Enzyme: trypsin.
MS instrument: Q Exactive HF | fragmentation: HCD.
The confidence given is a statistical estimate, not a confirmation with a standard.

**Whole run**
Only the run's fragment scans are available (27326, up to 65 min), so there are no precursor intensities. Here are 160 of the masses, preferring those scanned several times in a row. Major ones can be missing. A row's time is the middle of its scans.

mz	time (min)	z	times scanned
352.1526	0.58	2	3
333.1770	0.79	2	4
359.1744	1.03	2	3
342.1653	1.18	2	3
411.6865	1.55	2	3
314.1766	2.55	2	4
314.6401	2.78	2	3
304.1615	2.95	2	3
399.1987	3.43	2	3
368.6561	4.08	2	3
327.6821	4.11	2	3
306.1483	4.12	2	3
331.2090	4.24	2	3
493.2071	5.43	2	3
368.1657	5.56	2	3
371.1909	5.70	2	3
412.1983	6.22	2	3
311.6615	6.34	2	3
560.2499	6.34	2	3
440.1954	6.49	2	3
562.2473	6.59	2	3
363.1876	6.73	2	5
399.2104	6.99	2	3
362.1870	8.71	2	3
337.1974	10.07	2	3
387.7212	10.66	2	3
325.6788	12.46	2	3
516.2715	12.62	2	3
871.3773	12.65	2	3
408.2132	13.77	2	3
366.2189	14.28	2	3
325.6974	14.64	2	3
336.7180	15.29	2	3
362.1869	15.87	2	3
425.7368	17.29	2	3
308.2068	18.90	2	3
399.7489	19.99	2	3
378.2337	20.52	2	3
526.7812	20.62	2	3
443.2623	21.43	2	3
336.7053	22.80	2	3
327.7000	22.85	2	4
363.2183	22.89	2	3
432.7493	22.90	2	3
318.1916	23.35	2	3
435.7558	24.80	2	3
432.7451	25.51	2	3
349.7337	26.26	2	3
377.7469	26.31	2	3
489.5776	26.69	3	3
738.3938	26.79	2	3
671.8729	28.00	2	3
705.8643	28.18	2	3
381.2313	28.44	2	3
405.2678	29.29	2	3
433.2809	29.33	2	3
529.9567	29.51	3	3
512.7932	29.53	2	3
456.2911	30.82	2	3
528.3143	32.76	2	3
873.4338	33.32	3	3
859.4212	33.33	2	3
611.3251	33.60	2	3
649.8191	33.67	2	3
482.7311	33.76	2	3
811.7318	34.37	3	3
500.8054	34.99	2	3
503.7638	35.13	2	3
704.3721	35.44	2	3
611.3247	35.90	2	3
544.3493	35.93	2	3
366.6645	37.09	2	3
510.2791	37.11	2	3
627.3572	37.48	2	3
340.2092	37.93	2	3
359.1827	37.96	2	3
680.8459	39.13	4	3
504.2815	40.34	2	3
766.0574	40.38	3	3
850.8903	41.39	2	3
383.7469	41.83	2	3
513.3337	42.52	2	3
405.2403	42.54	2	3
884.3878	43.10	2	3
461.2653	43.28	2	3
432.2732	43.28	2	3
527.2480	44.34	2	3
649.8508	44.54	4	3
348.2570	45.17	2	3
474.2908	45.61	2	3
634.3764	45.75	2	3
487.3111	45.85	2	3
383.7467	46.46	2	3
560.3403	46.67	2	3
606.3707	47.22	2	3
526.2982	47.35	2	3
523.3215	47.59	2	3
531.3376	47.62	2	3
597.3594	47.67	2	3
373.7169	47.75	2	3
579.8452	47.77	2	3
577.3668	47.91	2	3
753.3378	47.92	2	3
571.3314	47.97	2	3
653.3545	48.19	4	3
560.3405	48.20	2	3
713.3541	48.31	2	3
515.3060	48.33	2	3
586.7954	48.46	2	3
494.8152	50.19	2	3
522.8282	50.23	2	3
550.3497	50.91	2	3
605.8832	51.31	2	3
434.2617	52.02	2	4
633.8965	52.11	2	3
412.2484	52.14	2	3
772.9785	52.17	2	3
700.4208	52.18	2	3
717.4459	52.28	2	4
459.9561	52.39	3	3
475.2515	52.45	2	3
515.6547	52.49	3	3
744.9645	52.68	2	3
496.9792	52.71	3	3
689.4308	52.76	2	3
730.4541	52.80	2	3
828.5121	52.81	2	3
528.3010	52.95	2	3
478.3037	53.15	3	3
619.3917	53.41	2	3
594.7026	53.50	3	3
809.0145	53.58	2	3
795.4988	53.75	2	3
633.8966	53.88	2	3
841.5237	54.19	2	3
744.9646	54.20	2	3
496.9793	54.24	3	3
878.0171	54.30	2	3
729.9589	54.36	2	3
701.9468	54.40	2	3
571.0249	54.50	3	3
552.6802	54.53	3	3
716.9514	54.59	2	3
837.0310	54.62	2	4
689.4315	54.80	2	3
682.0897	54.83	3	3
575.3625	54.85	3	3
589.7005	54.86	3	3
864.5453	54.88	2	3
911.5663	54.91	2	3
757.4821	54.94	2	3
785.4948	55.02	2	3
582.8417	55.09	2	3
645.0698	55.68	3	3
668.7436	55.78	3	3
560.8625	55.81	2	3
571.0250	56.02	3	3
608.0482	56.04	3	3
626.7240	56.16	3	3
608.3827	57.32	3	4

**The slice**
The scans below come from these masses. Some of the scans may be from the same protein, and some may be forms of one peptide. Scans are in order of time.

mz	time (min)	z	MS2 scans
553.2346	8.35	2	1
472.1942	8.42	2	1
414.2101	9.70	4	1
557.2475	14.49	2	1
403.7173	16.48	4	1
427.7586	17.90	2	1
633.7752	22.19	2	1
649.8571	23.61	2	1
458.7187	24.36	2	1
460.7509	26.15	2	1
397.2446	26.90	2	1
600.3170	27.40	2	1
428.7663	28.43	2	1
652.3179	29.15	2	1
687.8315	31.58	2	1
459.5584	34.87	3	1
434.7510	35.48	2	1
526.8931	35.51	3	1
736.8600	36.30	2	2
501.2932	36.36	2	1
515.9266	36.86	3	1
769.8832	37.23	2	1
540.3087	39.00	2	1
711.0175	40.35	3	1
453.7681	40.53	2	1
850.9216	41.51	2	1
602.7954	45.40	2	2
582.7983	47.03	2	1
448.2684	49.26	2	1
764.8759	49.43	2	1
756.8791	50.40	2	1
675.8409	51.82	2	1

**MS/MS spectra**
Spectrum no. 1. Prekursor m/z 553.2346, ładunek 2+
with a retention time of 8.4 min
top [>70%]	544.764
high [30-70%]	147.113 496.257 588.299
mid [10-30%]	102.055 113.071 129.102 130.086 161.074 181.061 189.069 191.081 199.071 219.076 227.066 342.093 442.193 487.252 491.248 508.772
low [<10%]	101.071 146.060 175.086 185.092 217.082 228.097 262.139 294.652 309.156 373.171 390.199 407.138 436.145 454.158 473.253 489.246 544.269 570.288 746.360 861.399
Candidate: EDDGTPTQDK, probability 0.99
Peak annotations:
* 588.299 = y5
* 147.113 = y1
* 227.066 = b2-18
* 130.086 = y1-17
* 129.102 = y1-18
* 442.193 = int PTQD
* 342.093 = b3-18
* 491.248 = y4
* 102.055 = a1
* 262.139 = y2
* 373.171 = y3-17
* 746.360 = y7
* 570.288 = y5-18
* 390.199 = y3
* 294.652 = y5^2+
* 861.399 = y8
* 217.082 = a2
* 101.071 = Q immonium

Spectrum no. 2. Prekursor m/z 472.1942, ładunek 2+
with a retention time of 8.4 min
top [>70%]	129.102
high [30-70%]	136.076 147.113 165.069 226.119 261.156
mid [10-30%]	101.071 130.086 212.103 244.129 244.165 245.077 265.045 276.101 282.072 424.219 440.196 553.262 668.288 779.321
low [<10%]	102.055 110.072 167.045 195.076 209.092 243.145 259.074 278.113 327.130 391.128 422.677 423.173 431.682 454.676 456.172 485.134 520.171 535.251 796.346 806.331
Candidate: M[Oxidation]QDEYNK, probability 0.99
Peak annotations:
* 129.102 = y1-18
* 136.076 = Y immonium
* 261.156 = y2
* 147.113 = y1
* 668.288 = y5
* 130.086 = y1-17
* 779.321 = y6-17
* 101.071 = Q immonium
* 440.196 = parent-64^2+
* 244.129 = y2-17
* 424.219 = y3
* 276.101 = b2
* 553.262 = y4
* 245.077 = int DE
* 212.103 = b2-64
* 535.251 = y4-18
* 520.171 = b4
* 259.074 = b2-17
* 278.113 = int YN
* 391.128 = b3
* 456.172 = b4-64
* 102.055 = E immonium
* 327.130 = b3-64
* 796.346 = y6
* 243.145 = y2-18

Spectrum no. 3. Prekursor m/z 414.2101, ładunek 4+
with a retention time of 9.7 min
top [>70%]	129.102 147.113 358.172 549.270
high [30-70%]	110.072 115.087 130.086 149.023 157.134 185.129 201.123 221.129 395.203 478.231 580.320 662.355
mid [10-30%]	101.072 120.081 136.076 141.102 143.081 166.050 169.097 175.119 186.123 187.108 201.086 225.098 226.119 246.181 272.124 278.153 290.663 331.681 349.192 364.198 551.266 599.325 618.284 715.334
Candidate: AASHNDNLDKNEVVK, probability 0.60; anything else, probability 0.40
Peak annotations:
* 129.102 = y1-18
* 147.113 = y1
* 358.172 = int DKN
* 130.086 = y1-17
* 115.087 = a2
* 110.072 = H immonium
* 246.181 = y2
* 143.081 = b2

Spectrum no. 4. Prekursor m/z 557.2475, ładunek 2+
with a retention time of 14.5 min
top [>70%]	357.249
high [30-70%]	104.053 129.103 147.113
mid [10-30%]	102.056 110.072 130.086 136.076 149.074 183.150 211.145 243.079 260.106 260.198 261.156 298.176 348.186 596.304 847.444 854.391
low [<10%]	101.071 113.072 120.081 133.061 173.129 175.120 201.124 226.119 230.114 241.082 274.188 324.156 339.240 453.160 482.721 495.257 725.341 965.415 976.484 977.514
Candidate: MQEETFSNK, probability 0.99
Peak annotations:
* 104.053 = M immonium
* 147.113 = y1
* 129.103 = y1-18
* 854.391 = y7
* 260.106 = b2
* 243.079 = b2-17
* 130.086 = y1-17
* 348.186 = y3
* 102.056 = E immonium
* 596.304 = y5
* 261.156 = y2
* 482.721 = y8-18^2+
* 495.257 = y4
* 120.081 = F immonium
* 965.415 = y8-17
* 725.341 = y6
* 101.071 = Q immonium

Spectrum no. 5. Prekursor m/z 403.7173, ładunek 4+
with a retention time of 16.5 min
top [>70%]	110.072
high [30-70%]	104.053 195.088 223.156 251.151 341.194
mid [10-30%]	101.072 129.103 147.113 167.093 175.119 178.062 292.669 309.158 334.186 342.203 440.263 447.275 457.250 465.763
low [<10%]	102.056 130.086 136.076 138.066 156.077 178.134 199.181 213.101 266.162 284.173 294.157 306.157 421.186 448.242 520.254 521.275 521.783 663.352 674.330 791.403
Candidate: HIPVHVTEQMVGHK, probability 0.99
Peak annotations:
* 110.072 = H immonium
* 223.156 = a2
* 251.151 = b2
* 104.053 = M immonium
* 195.088 = int GH
* 341.194 = y3
* 440.263 = y4
* 292.669 = b5^2+
* 101.072 = Q immonium
* 457.250 = b8^2+
* 342.203 = b6^2+
* 129.103 = y1-18
* 147.113 = y1
* 167.093 = int GH-28
* 447.275 = b4
* 334.186 = int PVH
* 284.173 = y2
* 294.157 = int VGH
* 448.242 = b8-18^2+
* 130.086 = y1-17
* 521.275 = b9^2+
* 266.162 = y2-18
* 102.056 = E immonium
* 663.352 = int PVHVTE

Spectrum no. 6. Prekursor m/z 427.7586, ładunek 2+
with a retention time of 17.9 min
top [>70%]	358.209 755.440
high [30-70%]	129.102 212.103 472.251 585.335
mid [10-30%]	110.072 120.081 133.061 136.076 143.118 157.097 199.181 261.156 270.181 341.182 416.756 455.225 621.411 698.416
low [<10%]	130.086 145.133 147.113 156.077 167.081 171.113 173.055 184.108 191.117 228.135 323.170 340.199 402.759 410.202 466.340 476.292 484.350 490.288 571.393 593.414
Candidate: VGIINPNK, probability 0.99
Peak annotations:
* 358.209 = y3
* 755.440 = y7
* 585.335 = y5
* 472.251 = y4
* 129.102 = a2
* 212.103 = int NP
* 157.097 = b2
* 698.416 = y6
* 455.225 = y4-17
* 341.182 = y3-17
* 270.181 = b3
* 143.118 = int GI-28
* 261.156 = y2
* 228.135 = int IN
* 147.113 = y1
* 340.199 = y3-18
* 130.086 = y1-17
* 171.113 = int GI
* 184.108 = int NP-28

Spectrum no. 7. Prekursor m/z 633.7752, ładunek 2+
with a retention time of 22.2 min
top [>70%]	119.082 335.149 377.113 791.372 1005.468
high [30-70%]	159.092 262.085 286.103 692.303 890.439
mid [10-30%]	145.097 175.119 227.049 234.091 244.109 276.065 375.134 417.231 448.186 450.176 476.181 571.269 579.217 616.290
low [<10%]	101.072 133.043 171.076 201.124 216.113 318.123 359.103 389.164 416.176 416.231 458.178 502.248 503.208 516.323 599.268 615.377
Candidate: TC[Carbamidomethyl]DVVLEDC[Carbamidomethyl]R, probability 0.99
Peak annotations:
* 335.149 = y2
* 377.113 = b3
* 791.372 = y6
* 1005.468 = y8
* 692.303 = y5
* 262.085 = b2
* 890.439 = y7
* 276.065 = int C[Carbamidomethyl]D
* 579.217 = y4
* 234.091 = a2
* 476.181 = b4
* 450.176 = y3
* 448.186 = a4
* 375.134 = int C[Carbamidomethyl]DV
* 175.119 = y1
* 318.123 = y2-17
* 133.043 = C(cam) immonium
* 359.103 = b3-18

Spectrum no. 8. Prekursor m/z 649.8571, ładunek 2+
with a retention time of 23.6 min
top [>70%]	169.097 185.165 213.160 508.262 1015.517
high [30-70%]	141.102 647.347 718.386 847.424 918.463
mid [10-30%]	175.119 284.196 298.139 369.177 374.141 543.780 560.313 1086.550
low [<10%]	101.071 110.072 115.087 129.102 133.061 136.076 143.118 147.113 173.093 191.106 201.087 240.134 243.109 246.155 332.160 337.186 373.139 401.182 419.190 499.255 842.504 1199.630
Candidate: VLAPAEASSNLAR, probability 0.99
Peak annotations:
* 213.160 = b2
* 508.262 = y10^2+
* 1015.517 = y10
* 185.165 = a2
* 169.097 = int AP
* 918.463 = y9
* 847.424 = y8
* 141.102 = int AP-28
* 718.386 = y7
* 647.347 = y6
* 1086.550 = y11
* 298.139 = int PAE
* 175.119 = y1
* 543.780 = y11^2+
* 284.196 = b3
* 369.177 = int APAE
* 560.313 = y5
* 240.134 = int APA
* 201.087 = int AE
* 173.093 = int AE-28
* 499.255 = y10-18^2+
* 246.155 = y2
* 1199.630 = y12

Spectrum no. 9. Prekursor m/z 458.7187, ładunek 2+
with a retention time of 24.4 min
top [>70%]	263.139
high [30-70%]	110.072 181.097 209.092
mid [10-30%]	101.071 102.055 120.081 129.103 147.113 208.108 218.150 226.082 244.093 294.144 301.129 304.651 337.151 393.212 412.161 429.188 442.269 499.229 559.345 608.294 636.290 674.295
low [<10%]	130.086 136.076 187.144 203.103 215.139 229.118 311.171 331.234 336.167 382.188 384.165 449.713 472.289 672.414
Candidate: QPQYHPF, probability 0.40; anything else, probability 0.60
Peak annotations:
* 263.139 = y2
* 110.072 = H immonium
* 209.092 = b2-17
* 636.290 = b5-18
* 208.108 = b2-18
* 301.129 = int YH
* 337.151 = b3-17
* 101.071 = a1
* 429.188 = int QYH
* 120.081 = F immonium
* 674.295 = y5-17
* 499.229 = b4-18
* 449.713 = parent-18^2+
* 336.167 = b3-18
* 136.076 = Y immonium
* 382.188 = y3-18

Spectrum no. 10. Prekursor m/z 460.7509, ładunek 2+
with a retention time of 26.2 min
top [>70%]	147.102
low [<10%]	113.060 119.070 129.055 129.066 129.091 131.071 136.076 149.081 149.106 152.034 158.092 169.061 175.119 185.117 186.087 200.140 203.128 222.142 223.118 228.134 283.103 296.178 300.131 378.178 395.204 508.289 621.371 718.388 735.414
Candidate: GQNLLGYR, probability 0.99
Peak annotations:
* 395.204 = y3
* 735.414 = y6
* 508.289 = y4
* 186.087 = b2
* 169.061 = b2-17
* 175.119 = y1
* 621.371 = y5
* 300.131 = b3
* 283.103 = b3-17
* 718.388 = y6-17
* 158.092 = a2
* 136.076 = Y immonium
* 378.178 = y3-17

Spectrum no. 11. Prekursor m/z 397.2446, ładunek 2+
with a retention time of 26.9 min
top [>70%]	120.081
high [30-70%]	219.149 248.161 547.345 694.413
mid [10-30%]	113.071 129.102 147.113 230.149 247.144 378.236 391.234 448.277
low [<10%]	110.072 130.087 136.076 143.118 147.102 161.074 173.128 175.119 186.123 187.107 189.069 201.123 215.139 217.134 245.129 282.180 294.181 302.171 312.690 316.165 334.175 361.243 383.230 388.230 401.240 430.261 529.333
Candidate: VFVSLTK, probability 0.99
Peak annotations:
* 120.081 = F immonium
* 219.149 = a2
* 547.345 = y5
* 248.161 = y2
* 694.413 = y6
* 448.277 = y4
* 147.113 = y1
* 247.144 = b2
* 129.102 = y1-18
* 230.149 = y2-18
* 173.128 = int SL-28
* 130.087 = y1-17
* 361.243 = y3
* 334.175 = int FVS
* 401.240 = int VSLT
* 187.107 = int VS
* 302.171 = int SLT
* 316.165 = int FVS-18
* 201.123 = int SL
* 430.261 = y4-18
* 215.139 = int LT
* 529.333 = y5-18

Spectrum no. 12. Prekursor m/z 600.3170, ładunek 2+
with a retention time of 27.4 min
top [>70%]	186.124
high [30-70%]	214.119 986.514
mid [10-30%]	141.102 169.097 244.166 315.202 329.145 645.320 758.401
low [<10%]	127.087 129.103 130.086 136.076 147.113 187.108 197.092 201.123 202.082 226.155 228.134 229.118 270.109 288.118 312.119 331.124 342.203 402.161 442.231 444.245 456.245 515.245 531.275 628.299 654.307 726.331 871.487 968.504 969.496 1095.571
Candidate: NVDILNSEAPK, probability 0.99
Peak annotations:
* 186.124 = a2
* 986.514 = y9
* 214.119 = b2
* 244.166 = y2
* 329.145 = b3
* 758.401 = y7
* 169.097 = int AP
* 141.102 = int AP-28
* 645.320 = y6
* 315.202 = y3
* 871.487 = y8
* 147.113 = y1
* 229.118 = int DI
* 531.275 = y5
* 201.123 = int DI-28
* 312.119 = b3-17
* 129.103 = y1-18
* 226.155 = y2-18
* 197.092 = b2-17
* 270.109 = int SEA-18
* 402.161 = int NSEA
* 228.134 = int LN
* 442.231 = b4
* 202.082 = int NS
* 331.124 = int NSE
* 444.245 = y4
* 456.245 = int DILN
* 288.118 = int SEA
* 342.203 = int DIL
* 969.496 = y9-17
* 130.086 = y1-17
* 628.299 = y6-17
* 968.504 = y9-18

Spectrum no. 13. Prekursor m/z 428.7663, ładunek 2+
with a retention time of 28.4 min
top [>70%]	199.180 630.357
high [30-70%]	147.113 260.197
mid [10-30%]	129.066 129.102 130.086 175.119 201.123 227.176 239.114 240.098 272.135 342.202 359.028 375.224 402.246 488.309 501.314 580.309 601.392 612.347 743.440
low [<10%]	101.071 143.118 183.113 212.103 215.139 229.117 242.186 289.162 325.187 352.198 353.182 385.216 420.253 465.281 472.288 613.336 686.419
Candidate: LIEVLNR, probability 0.99
Peak annotations:
* 630.357 = y5
* 199.180 = a2
* 501.314 = y4
* 227.176 = b2
* 175.119 = y1
* 743.440 = y6
* 402.246 = y3
* 201.123 = int EV-28
* 272.135 = y2-17
* 612.347 = y5-18
* 342.202 = int IEV
* 420.253 = parent-17^2+
* 289.162 = y2
* 229.117 = int EV
* 613.336 = y5-17
* 385.216 = y3-17

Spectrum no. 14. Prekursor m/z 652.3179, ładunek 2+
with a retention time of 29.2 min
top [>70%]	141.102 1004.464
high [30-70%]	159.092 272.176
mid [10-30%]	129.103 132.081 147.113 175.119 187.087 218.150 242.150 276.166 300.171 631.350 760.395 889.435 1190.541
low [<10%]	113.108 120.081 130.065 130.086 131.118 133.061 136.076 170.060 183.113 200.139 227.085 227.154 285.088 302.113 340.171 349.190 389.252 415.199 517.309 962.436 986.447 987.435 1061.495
Candidate: LWDEENQITR, probability 0.99
Peak annotations:
* 1004.464 = y8
* 272.176 = a2
* 159.092 = W immonium
* 889.435 = y7
* 760.395 = y6
* 300.171 = b2
* 175.119 = y1
* 631.350 = y5
* 1190.541 = y9
* 276.166 = y2
* 242.150 = int QI
* 415.199 = b3
* 302.113 = int WD
* 987.435 = y8-17
* 389.252 = y3
* 986.447 = y8-18
* 517.309 = y4

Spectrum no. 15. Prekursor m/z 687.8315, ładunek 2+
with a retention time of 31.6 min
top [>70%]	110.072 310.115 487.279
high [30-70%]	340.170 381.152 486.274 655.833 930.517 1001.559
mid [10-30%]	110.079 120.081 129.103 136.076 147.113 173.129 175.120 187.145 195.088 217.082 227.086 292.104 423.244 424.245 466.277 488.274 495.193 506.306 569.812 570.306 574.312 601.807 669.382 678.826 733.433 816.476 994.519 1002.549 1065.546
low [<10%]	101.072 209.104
Candidate: DGHANM[Oxidation]GGILAFR, probability 0.99
Peak annotations:
* 110.072 = H immonium
* 310.115 = b3
* 655.833 = parent-64^2+
* 381.152 = b4
* 930.517 = y9-64
* 1065.546 = y10
* 175.120 = y1
* 994.519 = y9
* 733.433 = y7
* 601.807 = y11^2+
* 816.476 = y8-64
* 678.826 = parent-18^2+
* 292.104 = b3-18
* 120.081 = F immonium
* 195.088 = int GH
* 495.193 = b5
* 569.812 = y11-64^2+
* 506.306 = y4
* 209.104 = int HA

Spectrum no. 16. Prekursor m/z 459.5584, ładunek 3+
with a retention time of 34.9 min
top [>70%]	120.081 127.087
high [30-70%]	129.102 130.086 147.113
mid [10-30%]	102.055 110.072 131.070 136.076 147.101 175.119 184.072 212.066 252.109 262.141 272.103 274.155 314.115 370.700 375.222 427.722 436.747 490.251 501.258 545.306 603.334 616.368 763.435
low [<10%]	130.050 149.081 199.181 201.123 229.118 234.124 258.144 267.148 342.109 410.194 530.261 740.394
Candidate: NNFFNHIDIDK, probability 0.99
Peak annotations:
* 120.081 = F immonium
* 129.102 = y1-18
* 147.113 = y1
* 130.086 = y1-17
* 110.072 = H immonium
* 262.141 = y2
* 427.722 = y7^2+
* 490.251 = y4
* 252.109 = int NH
* 375.222 = y3
* 370.700 = y6^2+
* 603.334 = y5
* 212.066 = b2-17
* 501.258 = y8^2+
* 740.394 = y6
* 229.118 = int ID
* 201.123 = int ID-28

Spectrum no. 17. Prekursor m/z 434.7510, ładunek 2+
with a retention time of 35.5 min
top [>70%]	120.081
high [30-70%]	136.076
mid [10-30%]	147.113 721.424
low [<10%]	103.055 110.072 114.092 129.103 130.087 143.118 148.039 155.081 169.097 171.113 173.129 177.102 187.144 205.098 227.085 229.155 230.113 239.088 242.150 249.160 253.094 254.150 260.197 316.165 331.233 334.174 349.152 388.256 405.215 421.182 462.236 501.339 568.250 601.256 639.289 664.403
Candidate: FGYLGAIK, probability 0.99
Peak annotations:
* 120.081 = F immonium
* 136.076 = Y immonium
* 721.424 = y7
* 147.113 = y1
* 388.256 = y4
* 501.339 = y5
* 177.102 = a2
* 129.103 = y1-18
* 260.197 = y2
* 205.098 = b2
* 664.403 = y6
* 130.087 = y1-17
* 242.150 = int LGA
* 171.113 = int LG
* 405.215 = int YLGA
* 334.174 = int GYL
* 143.118 = int LG-28
* 331.233 = y3

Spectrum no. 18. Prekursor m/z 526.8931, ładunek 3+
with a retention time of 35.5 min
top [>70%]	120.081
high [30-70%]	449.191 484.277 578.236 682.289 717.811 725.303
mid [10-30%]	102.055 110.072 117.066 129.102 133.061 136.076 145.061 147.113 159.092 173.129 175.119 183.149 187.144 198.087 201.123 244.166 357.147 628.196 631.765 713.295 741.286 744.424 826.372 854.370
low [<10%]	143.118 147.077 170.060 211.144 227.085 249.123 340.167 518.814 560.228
Candidate: GSATC[Carbamidomethyl]ELIFENC[Carbamidomethyl]R plus a sodium ion in place of a proton (+21.982 Da), site not determined, probability 0.90
Peak annotations:
* 120.081 = F immonium
* 725.303 = y5
* 682.289 = y10^2+
* 717.811 = y11^2+
* 578.236 = y4
* 449.191 = y3
* 741.286 = b7
* 631.765 = y9^2+
* 175.119 = y1
* 628.196 = b6
* 117.066 = a2
* 826.372 = a8
* 145.061 = b2
* 713.295 = a7
* 854.370 = b8
* 102.055 = E immonium
* 198.087 = b3-18
* 560.228 = y4-18

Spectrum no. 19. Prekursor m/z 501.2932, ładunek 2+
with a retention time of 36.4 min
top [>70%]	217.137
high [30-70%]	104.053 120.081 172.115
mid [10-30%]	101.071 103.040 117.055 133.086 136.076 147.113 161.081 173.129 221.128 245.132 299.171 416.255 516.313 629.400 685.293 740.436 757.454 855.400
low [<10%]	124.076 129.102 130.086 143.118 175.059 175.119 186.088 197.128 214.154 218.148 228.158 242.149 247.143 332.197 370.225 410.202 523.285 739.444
Candidate: MIQLANLAK, probability 0.99
Peak annotations:
* 217.137 = a2
* 104.053 = M immonium
* 757.454 = y7
* 629.400 = y6
* 740.436 = y7-17
* 147.113 = y1
* 101.071 = Q immonium
* 245.132 = b2
* 516.313 = y5
* 299.171 = int LAN
* 130.086 = y1-17
* 129.102 = y1-18
* 218.148 = y2

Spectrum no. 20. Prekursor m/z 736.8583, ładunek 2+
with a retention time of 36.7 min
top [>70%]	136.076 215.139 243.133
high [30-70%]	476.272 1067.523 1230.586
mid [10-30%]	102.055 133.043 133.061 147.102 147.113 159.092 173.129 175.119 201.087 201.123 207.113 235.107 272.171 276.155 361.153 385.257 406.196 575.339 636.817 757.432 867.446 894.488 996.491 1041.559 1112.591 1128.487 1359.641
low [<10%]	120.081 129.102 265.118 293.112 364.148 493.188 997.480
Candidate: IEYAEEYVSLEK, probability 0.99
Peak annotations:
* 215.139 = a2
* 243.133 = b2
* 136.076 = Y immonium
* 1230.586 = y10
* 1067.523 = y9
* 476.272 = y4
* 173.129 = int SL-28
* 996.491 = y8
* 235.107 = int YA
* 102.055 = E immonium
* 867.446 = y7
* 207.113 = int YA-28
* 575.339 = y5
* 147.113 = y1
* 406.196 = b3
* 201.087 = int AE
* 201.123 = int SL
* 1359.641 = y11
* 276.155 = y2
* 293.112 = int EY
* 129.102 = y1-18
* 364.148 = int EYA
* 265.118 = int EY-28

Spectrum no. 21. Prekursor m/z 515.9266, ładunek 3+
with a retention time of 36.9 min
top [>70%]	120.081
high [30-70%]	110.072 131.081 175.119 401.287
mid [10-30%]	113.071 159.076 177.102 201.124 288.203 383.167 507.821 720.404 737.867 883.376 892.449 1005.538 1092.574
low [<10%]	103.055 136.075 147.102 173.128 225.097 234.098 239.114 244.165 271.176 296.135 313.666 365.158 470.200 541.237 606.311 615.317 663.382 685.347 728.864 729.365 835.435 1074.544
Candidate: ASGTHSIGDGFDLIR, probability 0.99
Peak annotations:
* 120.081 = F immonium
* 110.072 = H immonium
* 401.287 = y3
* 175.119 = y1
* 131.081 = a2
* 892.449 = y8
* 720.404 = y6
* 159.076 = b2
* 1092.574 = y10
* 288.203 = y2
* 737.867 = y14^2+
* 383.167 = int SGTH
* 1005.538 = y9
* 201.124 = int SI
* 173.128 = int SI-28
* 615.317 = y11^2+
* 663.382 = y5
* 225.097 = int HS
* 835.435 = y7
* 271.176 = y2-17
* 296.135 = int GTH
* 606.311 = y11-18^2+
* 541.237 = b6
* 239.114 = int TH
* 729.365 = y14-18^2+ isotope
* 728.864 = y14-18^2+
* 685.347 = y13-18^2+

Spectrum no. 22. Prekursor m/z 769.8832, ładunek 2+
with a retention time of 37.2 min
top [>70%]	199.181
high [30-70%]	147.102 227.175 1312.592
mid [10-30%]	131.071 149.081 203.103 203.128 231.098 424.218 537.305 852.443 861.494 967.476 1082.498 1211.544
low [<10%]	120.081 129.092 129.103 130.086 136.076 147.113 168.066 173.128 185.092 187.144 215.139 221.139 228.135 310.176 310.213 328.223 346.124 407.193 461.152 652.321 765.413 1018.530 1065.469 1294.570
Candidate: LITEDDSLDLNYK, probability 0.99
Peak annotations:
* 199.181 = a2
* 1312.592 = y11
* 227.175 = b2
* 1082.498 = y9
* 203.103 = int TE-28
* 424.218 = y3
* 231.098 = int TE
* 967.476 = y8
* 1211.544 = y10
* 537.305 = y4
* 852.443 = y7
* 147.113 = y1
* 652.321 = y5
* 310.176 = y2
* 328.223 = b3
* 129.103 = y1-18
* 215.139 = int IT
* 136.076 = Y immonium
* 765.413 = y6
* 187.144 = int IT-28
* 346.124 = int TED
* 310.213 = b3-18
* 130.086 = y1-17
* 407.193 = y3-17
* 1065.469 = y9-17
* 228.135 = int LN
* 1294.570 = y11-18
* 461.152 = int TEDD

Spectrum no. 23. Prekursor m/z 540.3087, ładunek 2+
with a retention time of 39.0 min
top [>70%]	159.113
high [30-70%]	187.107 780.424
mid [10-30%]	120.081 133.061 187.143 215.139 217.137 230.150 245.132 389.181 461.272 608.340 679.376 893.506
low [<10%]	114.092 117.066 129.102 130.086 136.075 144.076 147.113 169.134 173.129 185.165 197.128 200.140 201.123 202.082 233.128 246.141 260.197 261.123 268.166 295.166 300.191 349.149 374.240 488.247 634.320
Candidate: SVITAFSNIK, probability 0.99
Peak annotations:
* 159.113 = a2
* 187.107 = b2
* 780.424 = y7
* 679.376 = y6
* 893.506 = y8
* 608.340 = y5
* 215.139 = int IT
* 187.143 = int IT-28
* 120.081 = F immonium
* 461.272 = y4
* 147.113 = y1
* 197.128 = int IT-18
* 129.102 = y1-18
* 374.240 = y3
* 300.191 = b3
* 130.086 = y1-17
* 202.082 = int SN
* 349.149 = int FSN
* 260.197 = y2

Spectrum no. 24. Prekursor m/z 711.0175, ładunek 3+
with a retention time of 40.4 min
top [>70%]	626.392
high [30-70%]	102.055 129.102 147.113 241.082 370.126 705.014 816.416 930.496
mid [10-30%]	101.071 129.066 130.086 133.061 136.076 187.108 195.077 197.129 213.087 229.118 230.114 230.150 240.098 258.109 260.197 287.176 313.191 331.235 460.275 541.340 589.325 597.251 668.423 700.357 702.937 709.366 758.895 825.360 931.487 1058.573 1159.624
Candidate: QEELDVEETKNQVEEALK, probability 0.99
Peak annotations:
* 129.102 = y1-18
* 102.055 = E immonium
* 241.082 = b2-17
* 147.113 = y1
* 705.014 = parent-18^3+
* 816.416 = y14^2+
* 370.126 = b3-17
* 930.496 = y8
* 709.366 = y12^2+
* 229.118 = int LD
* 130.086 = y1-17
* 101.071 = a1
* 758.895 = y13^2+
* 230.114 = a2
* 460.275 = y4
* 1058.573 = y9
* 230.150 = int TK
* 700.357 = y12-18^2+
* 258.109 = b2
* 1159.624 = y10
* 331.235 = y3
* 589.325 = y5
* 597.251 = b5-18
* 240.098 = b2-18
* 260.197 = y2
* 825.360 = b7-18

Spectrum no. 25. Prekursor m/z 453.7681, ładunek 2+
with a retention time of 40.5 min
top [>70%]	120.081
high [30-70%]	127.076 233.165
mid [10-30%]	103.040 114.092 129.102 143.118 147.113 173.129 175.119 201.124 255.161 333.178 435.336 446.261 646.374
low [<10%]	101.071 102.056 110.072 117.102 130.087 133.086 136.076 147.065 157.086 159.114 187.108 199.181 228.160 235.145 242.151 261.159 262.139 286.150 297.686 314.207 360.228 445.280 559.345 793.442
Candidate: LFSILADK, probability 0.99
Peak annotations:
* 120.081 = F immonium
* 233.165 = a2
* 646.374 = y6
* 129.102 = y1-18
* 201.124 = int SI
* 147.113 = y1
* 173.129 = int SI-28
* 333.178 = y3
* 446.261 = y4
* 261.159 = b2
* 262.139 = y2
* 793.442 = y7
* 130.087 = y1-17
* 314.207 = int SIL
* 559.345 = y5

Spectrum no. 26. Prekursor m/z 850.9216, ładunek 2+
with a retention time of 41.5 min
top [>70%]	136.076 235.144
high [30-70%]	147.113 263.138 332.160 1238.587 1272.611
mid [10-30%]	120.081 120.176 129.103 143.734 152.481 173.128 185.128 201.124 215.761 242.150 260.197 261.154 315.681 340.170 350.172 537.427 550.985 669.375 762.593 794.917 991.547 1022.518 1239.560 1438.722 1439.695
Candidate: YVSISEEEYNNILK, probability 0.90
Peak annotations:
* 136.076 = Y immonium
* 235.144 = a2
* 332.160 = b3-18
* 147.113 = y1
* 1238.587 = y10
* 263.138 = b2
* 173.128 = int SI-28
* 350.172 = b3
* 1022.518 = y8
* 1438.722 = y12
* 260.197 = y2
* 129.103 = y1-18
* 201.124 = int SI

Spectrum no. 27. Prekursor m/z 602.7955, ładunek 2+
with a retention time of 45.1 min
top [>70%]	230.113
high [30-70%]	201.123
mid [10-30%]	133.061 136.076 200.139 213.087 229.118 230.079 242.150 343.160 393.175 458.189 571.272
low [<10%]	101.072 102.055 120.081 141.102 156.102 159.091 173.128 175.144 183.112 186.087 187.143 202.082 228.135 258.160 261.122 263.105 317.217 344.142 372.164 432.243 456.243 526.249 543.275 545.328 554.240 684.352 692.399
Candidate: DIDNIIQYPN, probability 0.99
Peak annotations:
* 230.113 = y2
* 201.123 = a2
* 136.076 = Y immonium
* 229.118 = b2
* 343.160 = int IDN
* 393.175 = y3
* 133.061 = y1
* 200.139 = int NI-28
* 213.087 = y2-17
* 571.272 = b5
* 242.150 = int IQ
* 458.189 = b4
* 228.135 = int NI
* 344.142 = b3
* 554.240 = b5-17
* 261.122 = int YP
* 101.072 = Q immonium
* 456.243 = int IDNI
* 543.275 = a5
* 684.352 = b6

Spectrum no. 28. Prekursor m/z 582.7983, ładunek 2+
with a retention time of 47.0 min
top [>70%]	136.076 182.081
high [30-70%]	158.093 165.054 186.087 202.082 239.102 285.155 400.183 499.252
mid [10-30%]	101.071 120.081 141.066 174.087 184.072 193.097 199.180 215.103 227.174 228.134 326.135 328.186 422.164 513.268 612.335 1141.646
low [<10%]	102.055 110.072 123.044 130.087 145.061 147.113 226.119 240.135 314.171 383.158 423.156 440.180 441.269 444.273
Candidate: NAVDVIINSGY, probability 0.99
Peak annotations:
* 182.081 = y1
* 136.076 = Y immonium
* 186.087 = b2
* 400.183 = b4
* 158.093 = a2
* 239.102 = y2
* 499.252 = b5
* 202.082 = int NS
* 285.155 = b3
* 326.135 = y3
* 228.134 = int IN
* 328.186 = int DVI
* 199.180 = int II-28
* 184.072 = int NS-18
* 215.103 = int VD
* 612.335 = b6
* 174.087 = int NS-28
* 422.164 = y4-18
* 227.174 = int II
* 145.061 = int SG
* 314.171 = int VDV
* 441.269 = int DVII
* 383.158 = b4-17
* 440.180 = y4
* 423.156 = y4-17

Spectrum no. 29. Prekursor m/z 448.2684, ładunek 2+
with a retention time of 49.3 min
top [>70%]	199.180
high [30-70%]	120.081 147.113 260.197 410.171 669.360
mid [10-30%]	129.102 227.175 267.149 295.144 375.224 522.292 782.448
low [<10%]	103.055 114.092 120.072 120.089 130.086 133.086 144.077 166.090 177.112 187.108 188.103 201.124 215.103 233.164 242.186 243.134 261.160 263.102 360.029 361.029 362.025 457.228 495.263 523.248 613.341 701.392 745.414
Candidate: IIFFDIK, probability 0.99
Peak annotations:
* 199.180 = a2
* 410.171 = int FFD
* 669.360 = y5
* 260.197 = y2
* 120.081 = F immonium
* 147.113 = y1
* 129.102 = y1-18
* 227.175 = b2
* 375.224 = y3
* 267.149 = int FF-28
* 782.448 = y6
* 522.292 = y4
* 295.144 = int FF
* 130.086 = y1-17
* 261.160 = int IF
* 233.164 = int IF-28
* 242.186 = y2-18
* 263.102 = int FD

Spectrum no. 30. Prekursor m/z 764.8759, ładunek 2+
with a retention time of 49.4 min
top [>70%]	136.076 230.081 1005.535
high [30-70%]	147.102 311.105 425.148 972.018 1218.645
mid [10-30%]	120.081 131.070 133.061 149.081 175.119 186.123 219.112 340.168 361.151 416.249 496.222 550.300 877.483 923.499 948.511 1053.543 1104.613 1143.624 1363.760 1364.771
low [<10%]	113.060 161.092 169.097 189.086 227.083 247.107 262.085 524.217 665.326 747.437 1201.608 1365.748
Candidate: YM[Oxidation]NVGAIVDVFER, probability 0.99
Peak annotations:
* 1005.535 = y9
* 136.076 = Y immonium
* 311.105 = b2
* 1218.645 = y11
* 425.148 = b3
* 361.151 = b3-64
* 550.300 = y4
* 175.119 = y1
* 877.483 = y7
* 1104.613 = y10
* 948.511 = y8
* 496.222 = a4
* 120.081 = F immonium
* 665.326 = y5
* 262.085 = int M[Oxidation]N
* 247.107 = b2-64
* 1201.608 = y11-17
* 524.217 = b4

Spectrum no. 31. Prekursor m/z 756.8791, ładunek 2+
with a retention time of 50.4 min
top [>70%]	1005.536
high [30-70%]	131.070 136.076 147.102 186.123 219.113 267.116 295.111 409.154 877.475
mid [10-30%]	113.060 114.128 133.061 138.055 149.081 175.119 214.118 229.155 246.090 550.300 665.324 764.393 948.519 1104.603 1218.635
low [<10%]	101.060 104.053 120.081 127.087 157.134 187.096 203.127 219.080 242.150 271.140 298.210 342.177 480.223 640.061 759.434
Against scan 30, this peptide measures about 15.99 Da lighter. Recurring here: scan 30's y1, y4, y5, y7, y8, y9, y10 and y11. Shifted by that mass: that scan's b2 to 295.111, b3 to 409.154.
Candidate: YMNVGAIVDVFER, probability 0.99
Peak annotations:
* 1005.536 = y9
* 136.076 = Y immonium
* 267.116 = a2
* 295.111 = b2
* 409.154 = b3
* 186.123 = int NV-28
* 877.475 = y7
* 764.393 = y6
* 550.300 = y4
* 948.519 = y8
* 1218.635 = y11
* 175.119 = y1
* 1104.603 = y10
* 214.118 = int NV
* 246.090 = int MN
* 665.324 = y5
* 271.140 = int NVG
* 104.053 = M immonium
* 120.081 = F immonium
* 342.177 = int NVGA
* 242.150 = int GAI

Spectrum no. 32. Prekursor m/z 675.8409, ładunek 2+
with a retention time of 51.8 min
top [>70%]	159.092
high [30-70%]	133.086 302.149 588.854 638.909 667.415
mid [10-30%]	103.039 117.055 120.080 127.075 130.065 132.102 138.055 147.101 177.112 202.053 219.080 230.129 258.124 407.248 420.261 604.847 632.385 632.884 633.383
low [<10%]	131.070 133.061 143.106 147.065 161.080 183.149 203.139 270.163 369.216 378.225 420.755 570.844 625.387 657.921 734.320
Candidate: AM[Oxidation]VDAFTPIWAL, probability 0.35; anything else, probability 0.65
Peak annotations:
* 159.092 = W immonium
* 219.080 = b2
* 132.102 = y1
* 120.080 = F immonium
* 203.139 = y2
* 734.320 = b7-18

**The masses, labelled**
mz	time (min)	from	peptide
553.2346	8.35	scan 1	EDDGTPTQDK
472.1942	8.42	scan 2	M[Oxidation]QDEYNK
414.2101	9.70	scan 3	AASHNDNLDKNEVVK (uncertain)
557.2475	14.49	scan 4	MQEETFSNK
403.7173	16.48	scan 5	HIPVHVTEQMVGHK
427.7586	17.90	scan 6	VGIINPNK
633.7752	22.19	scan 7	TC[Carbamidomethyl]DVVLEDC[Carbamidomethyl]R
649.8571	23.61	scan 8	VLAPAEASSNLAR
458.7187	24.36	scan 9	QPQYHPF (only a guess)
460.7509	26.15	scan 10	GQNLLGYR
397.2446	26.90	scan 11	VFVSLTK
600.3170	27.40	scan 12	NVDILNSEAPK
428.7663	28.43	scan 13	LIEVLNR
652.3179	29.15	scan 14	LWDEENQITR
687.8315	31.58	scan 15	DGHANM[Oxidation]GGILAFR
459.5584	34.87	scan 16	NNFFNHIDIDK
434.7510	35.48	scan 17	FGYLGAIK
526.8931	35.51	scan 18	GSATC[Carbamidomethyl]ELIFENC[Carbamidomethyl]R + a sodium ion in place of a proton (+21.982 Da) (site open)
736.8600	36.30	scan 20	IEYAEEYVSLEK
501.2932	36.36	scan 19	MIQLANLAK
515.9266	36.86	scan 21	ASGTHSIGDGFDLIR
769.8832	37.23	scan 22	LITEDDSLDLNYK
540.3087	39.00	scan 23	SVITAFSNIK
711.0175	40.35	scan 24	QEELDVEETKNQVEEALK
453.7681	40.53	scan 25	LFSILADK
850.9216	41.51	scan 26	YVSISEEEYNNILK
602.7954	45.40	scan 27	DIDNIIQYPN
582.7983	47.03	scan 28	NAVDVIINSGY
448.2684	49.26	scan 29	IIFFDIK
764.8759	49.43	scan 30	YM[Oxidation]NVGAIVDVFER
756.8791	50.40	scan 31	YMNVGAIVDVFER
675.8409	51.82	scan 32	AM[Oxidation]VDAFTPIWAL (only a guess)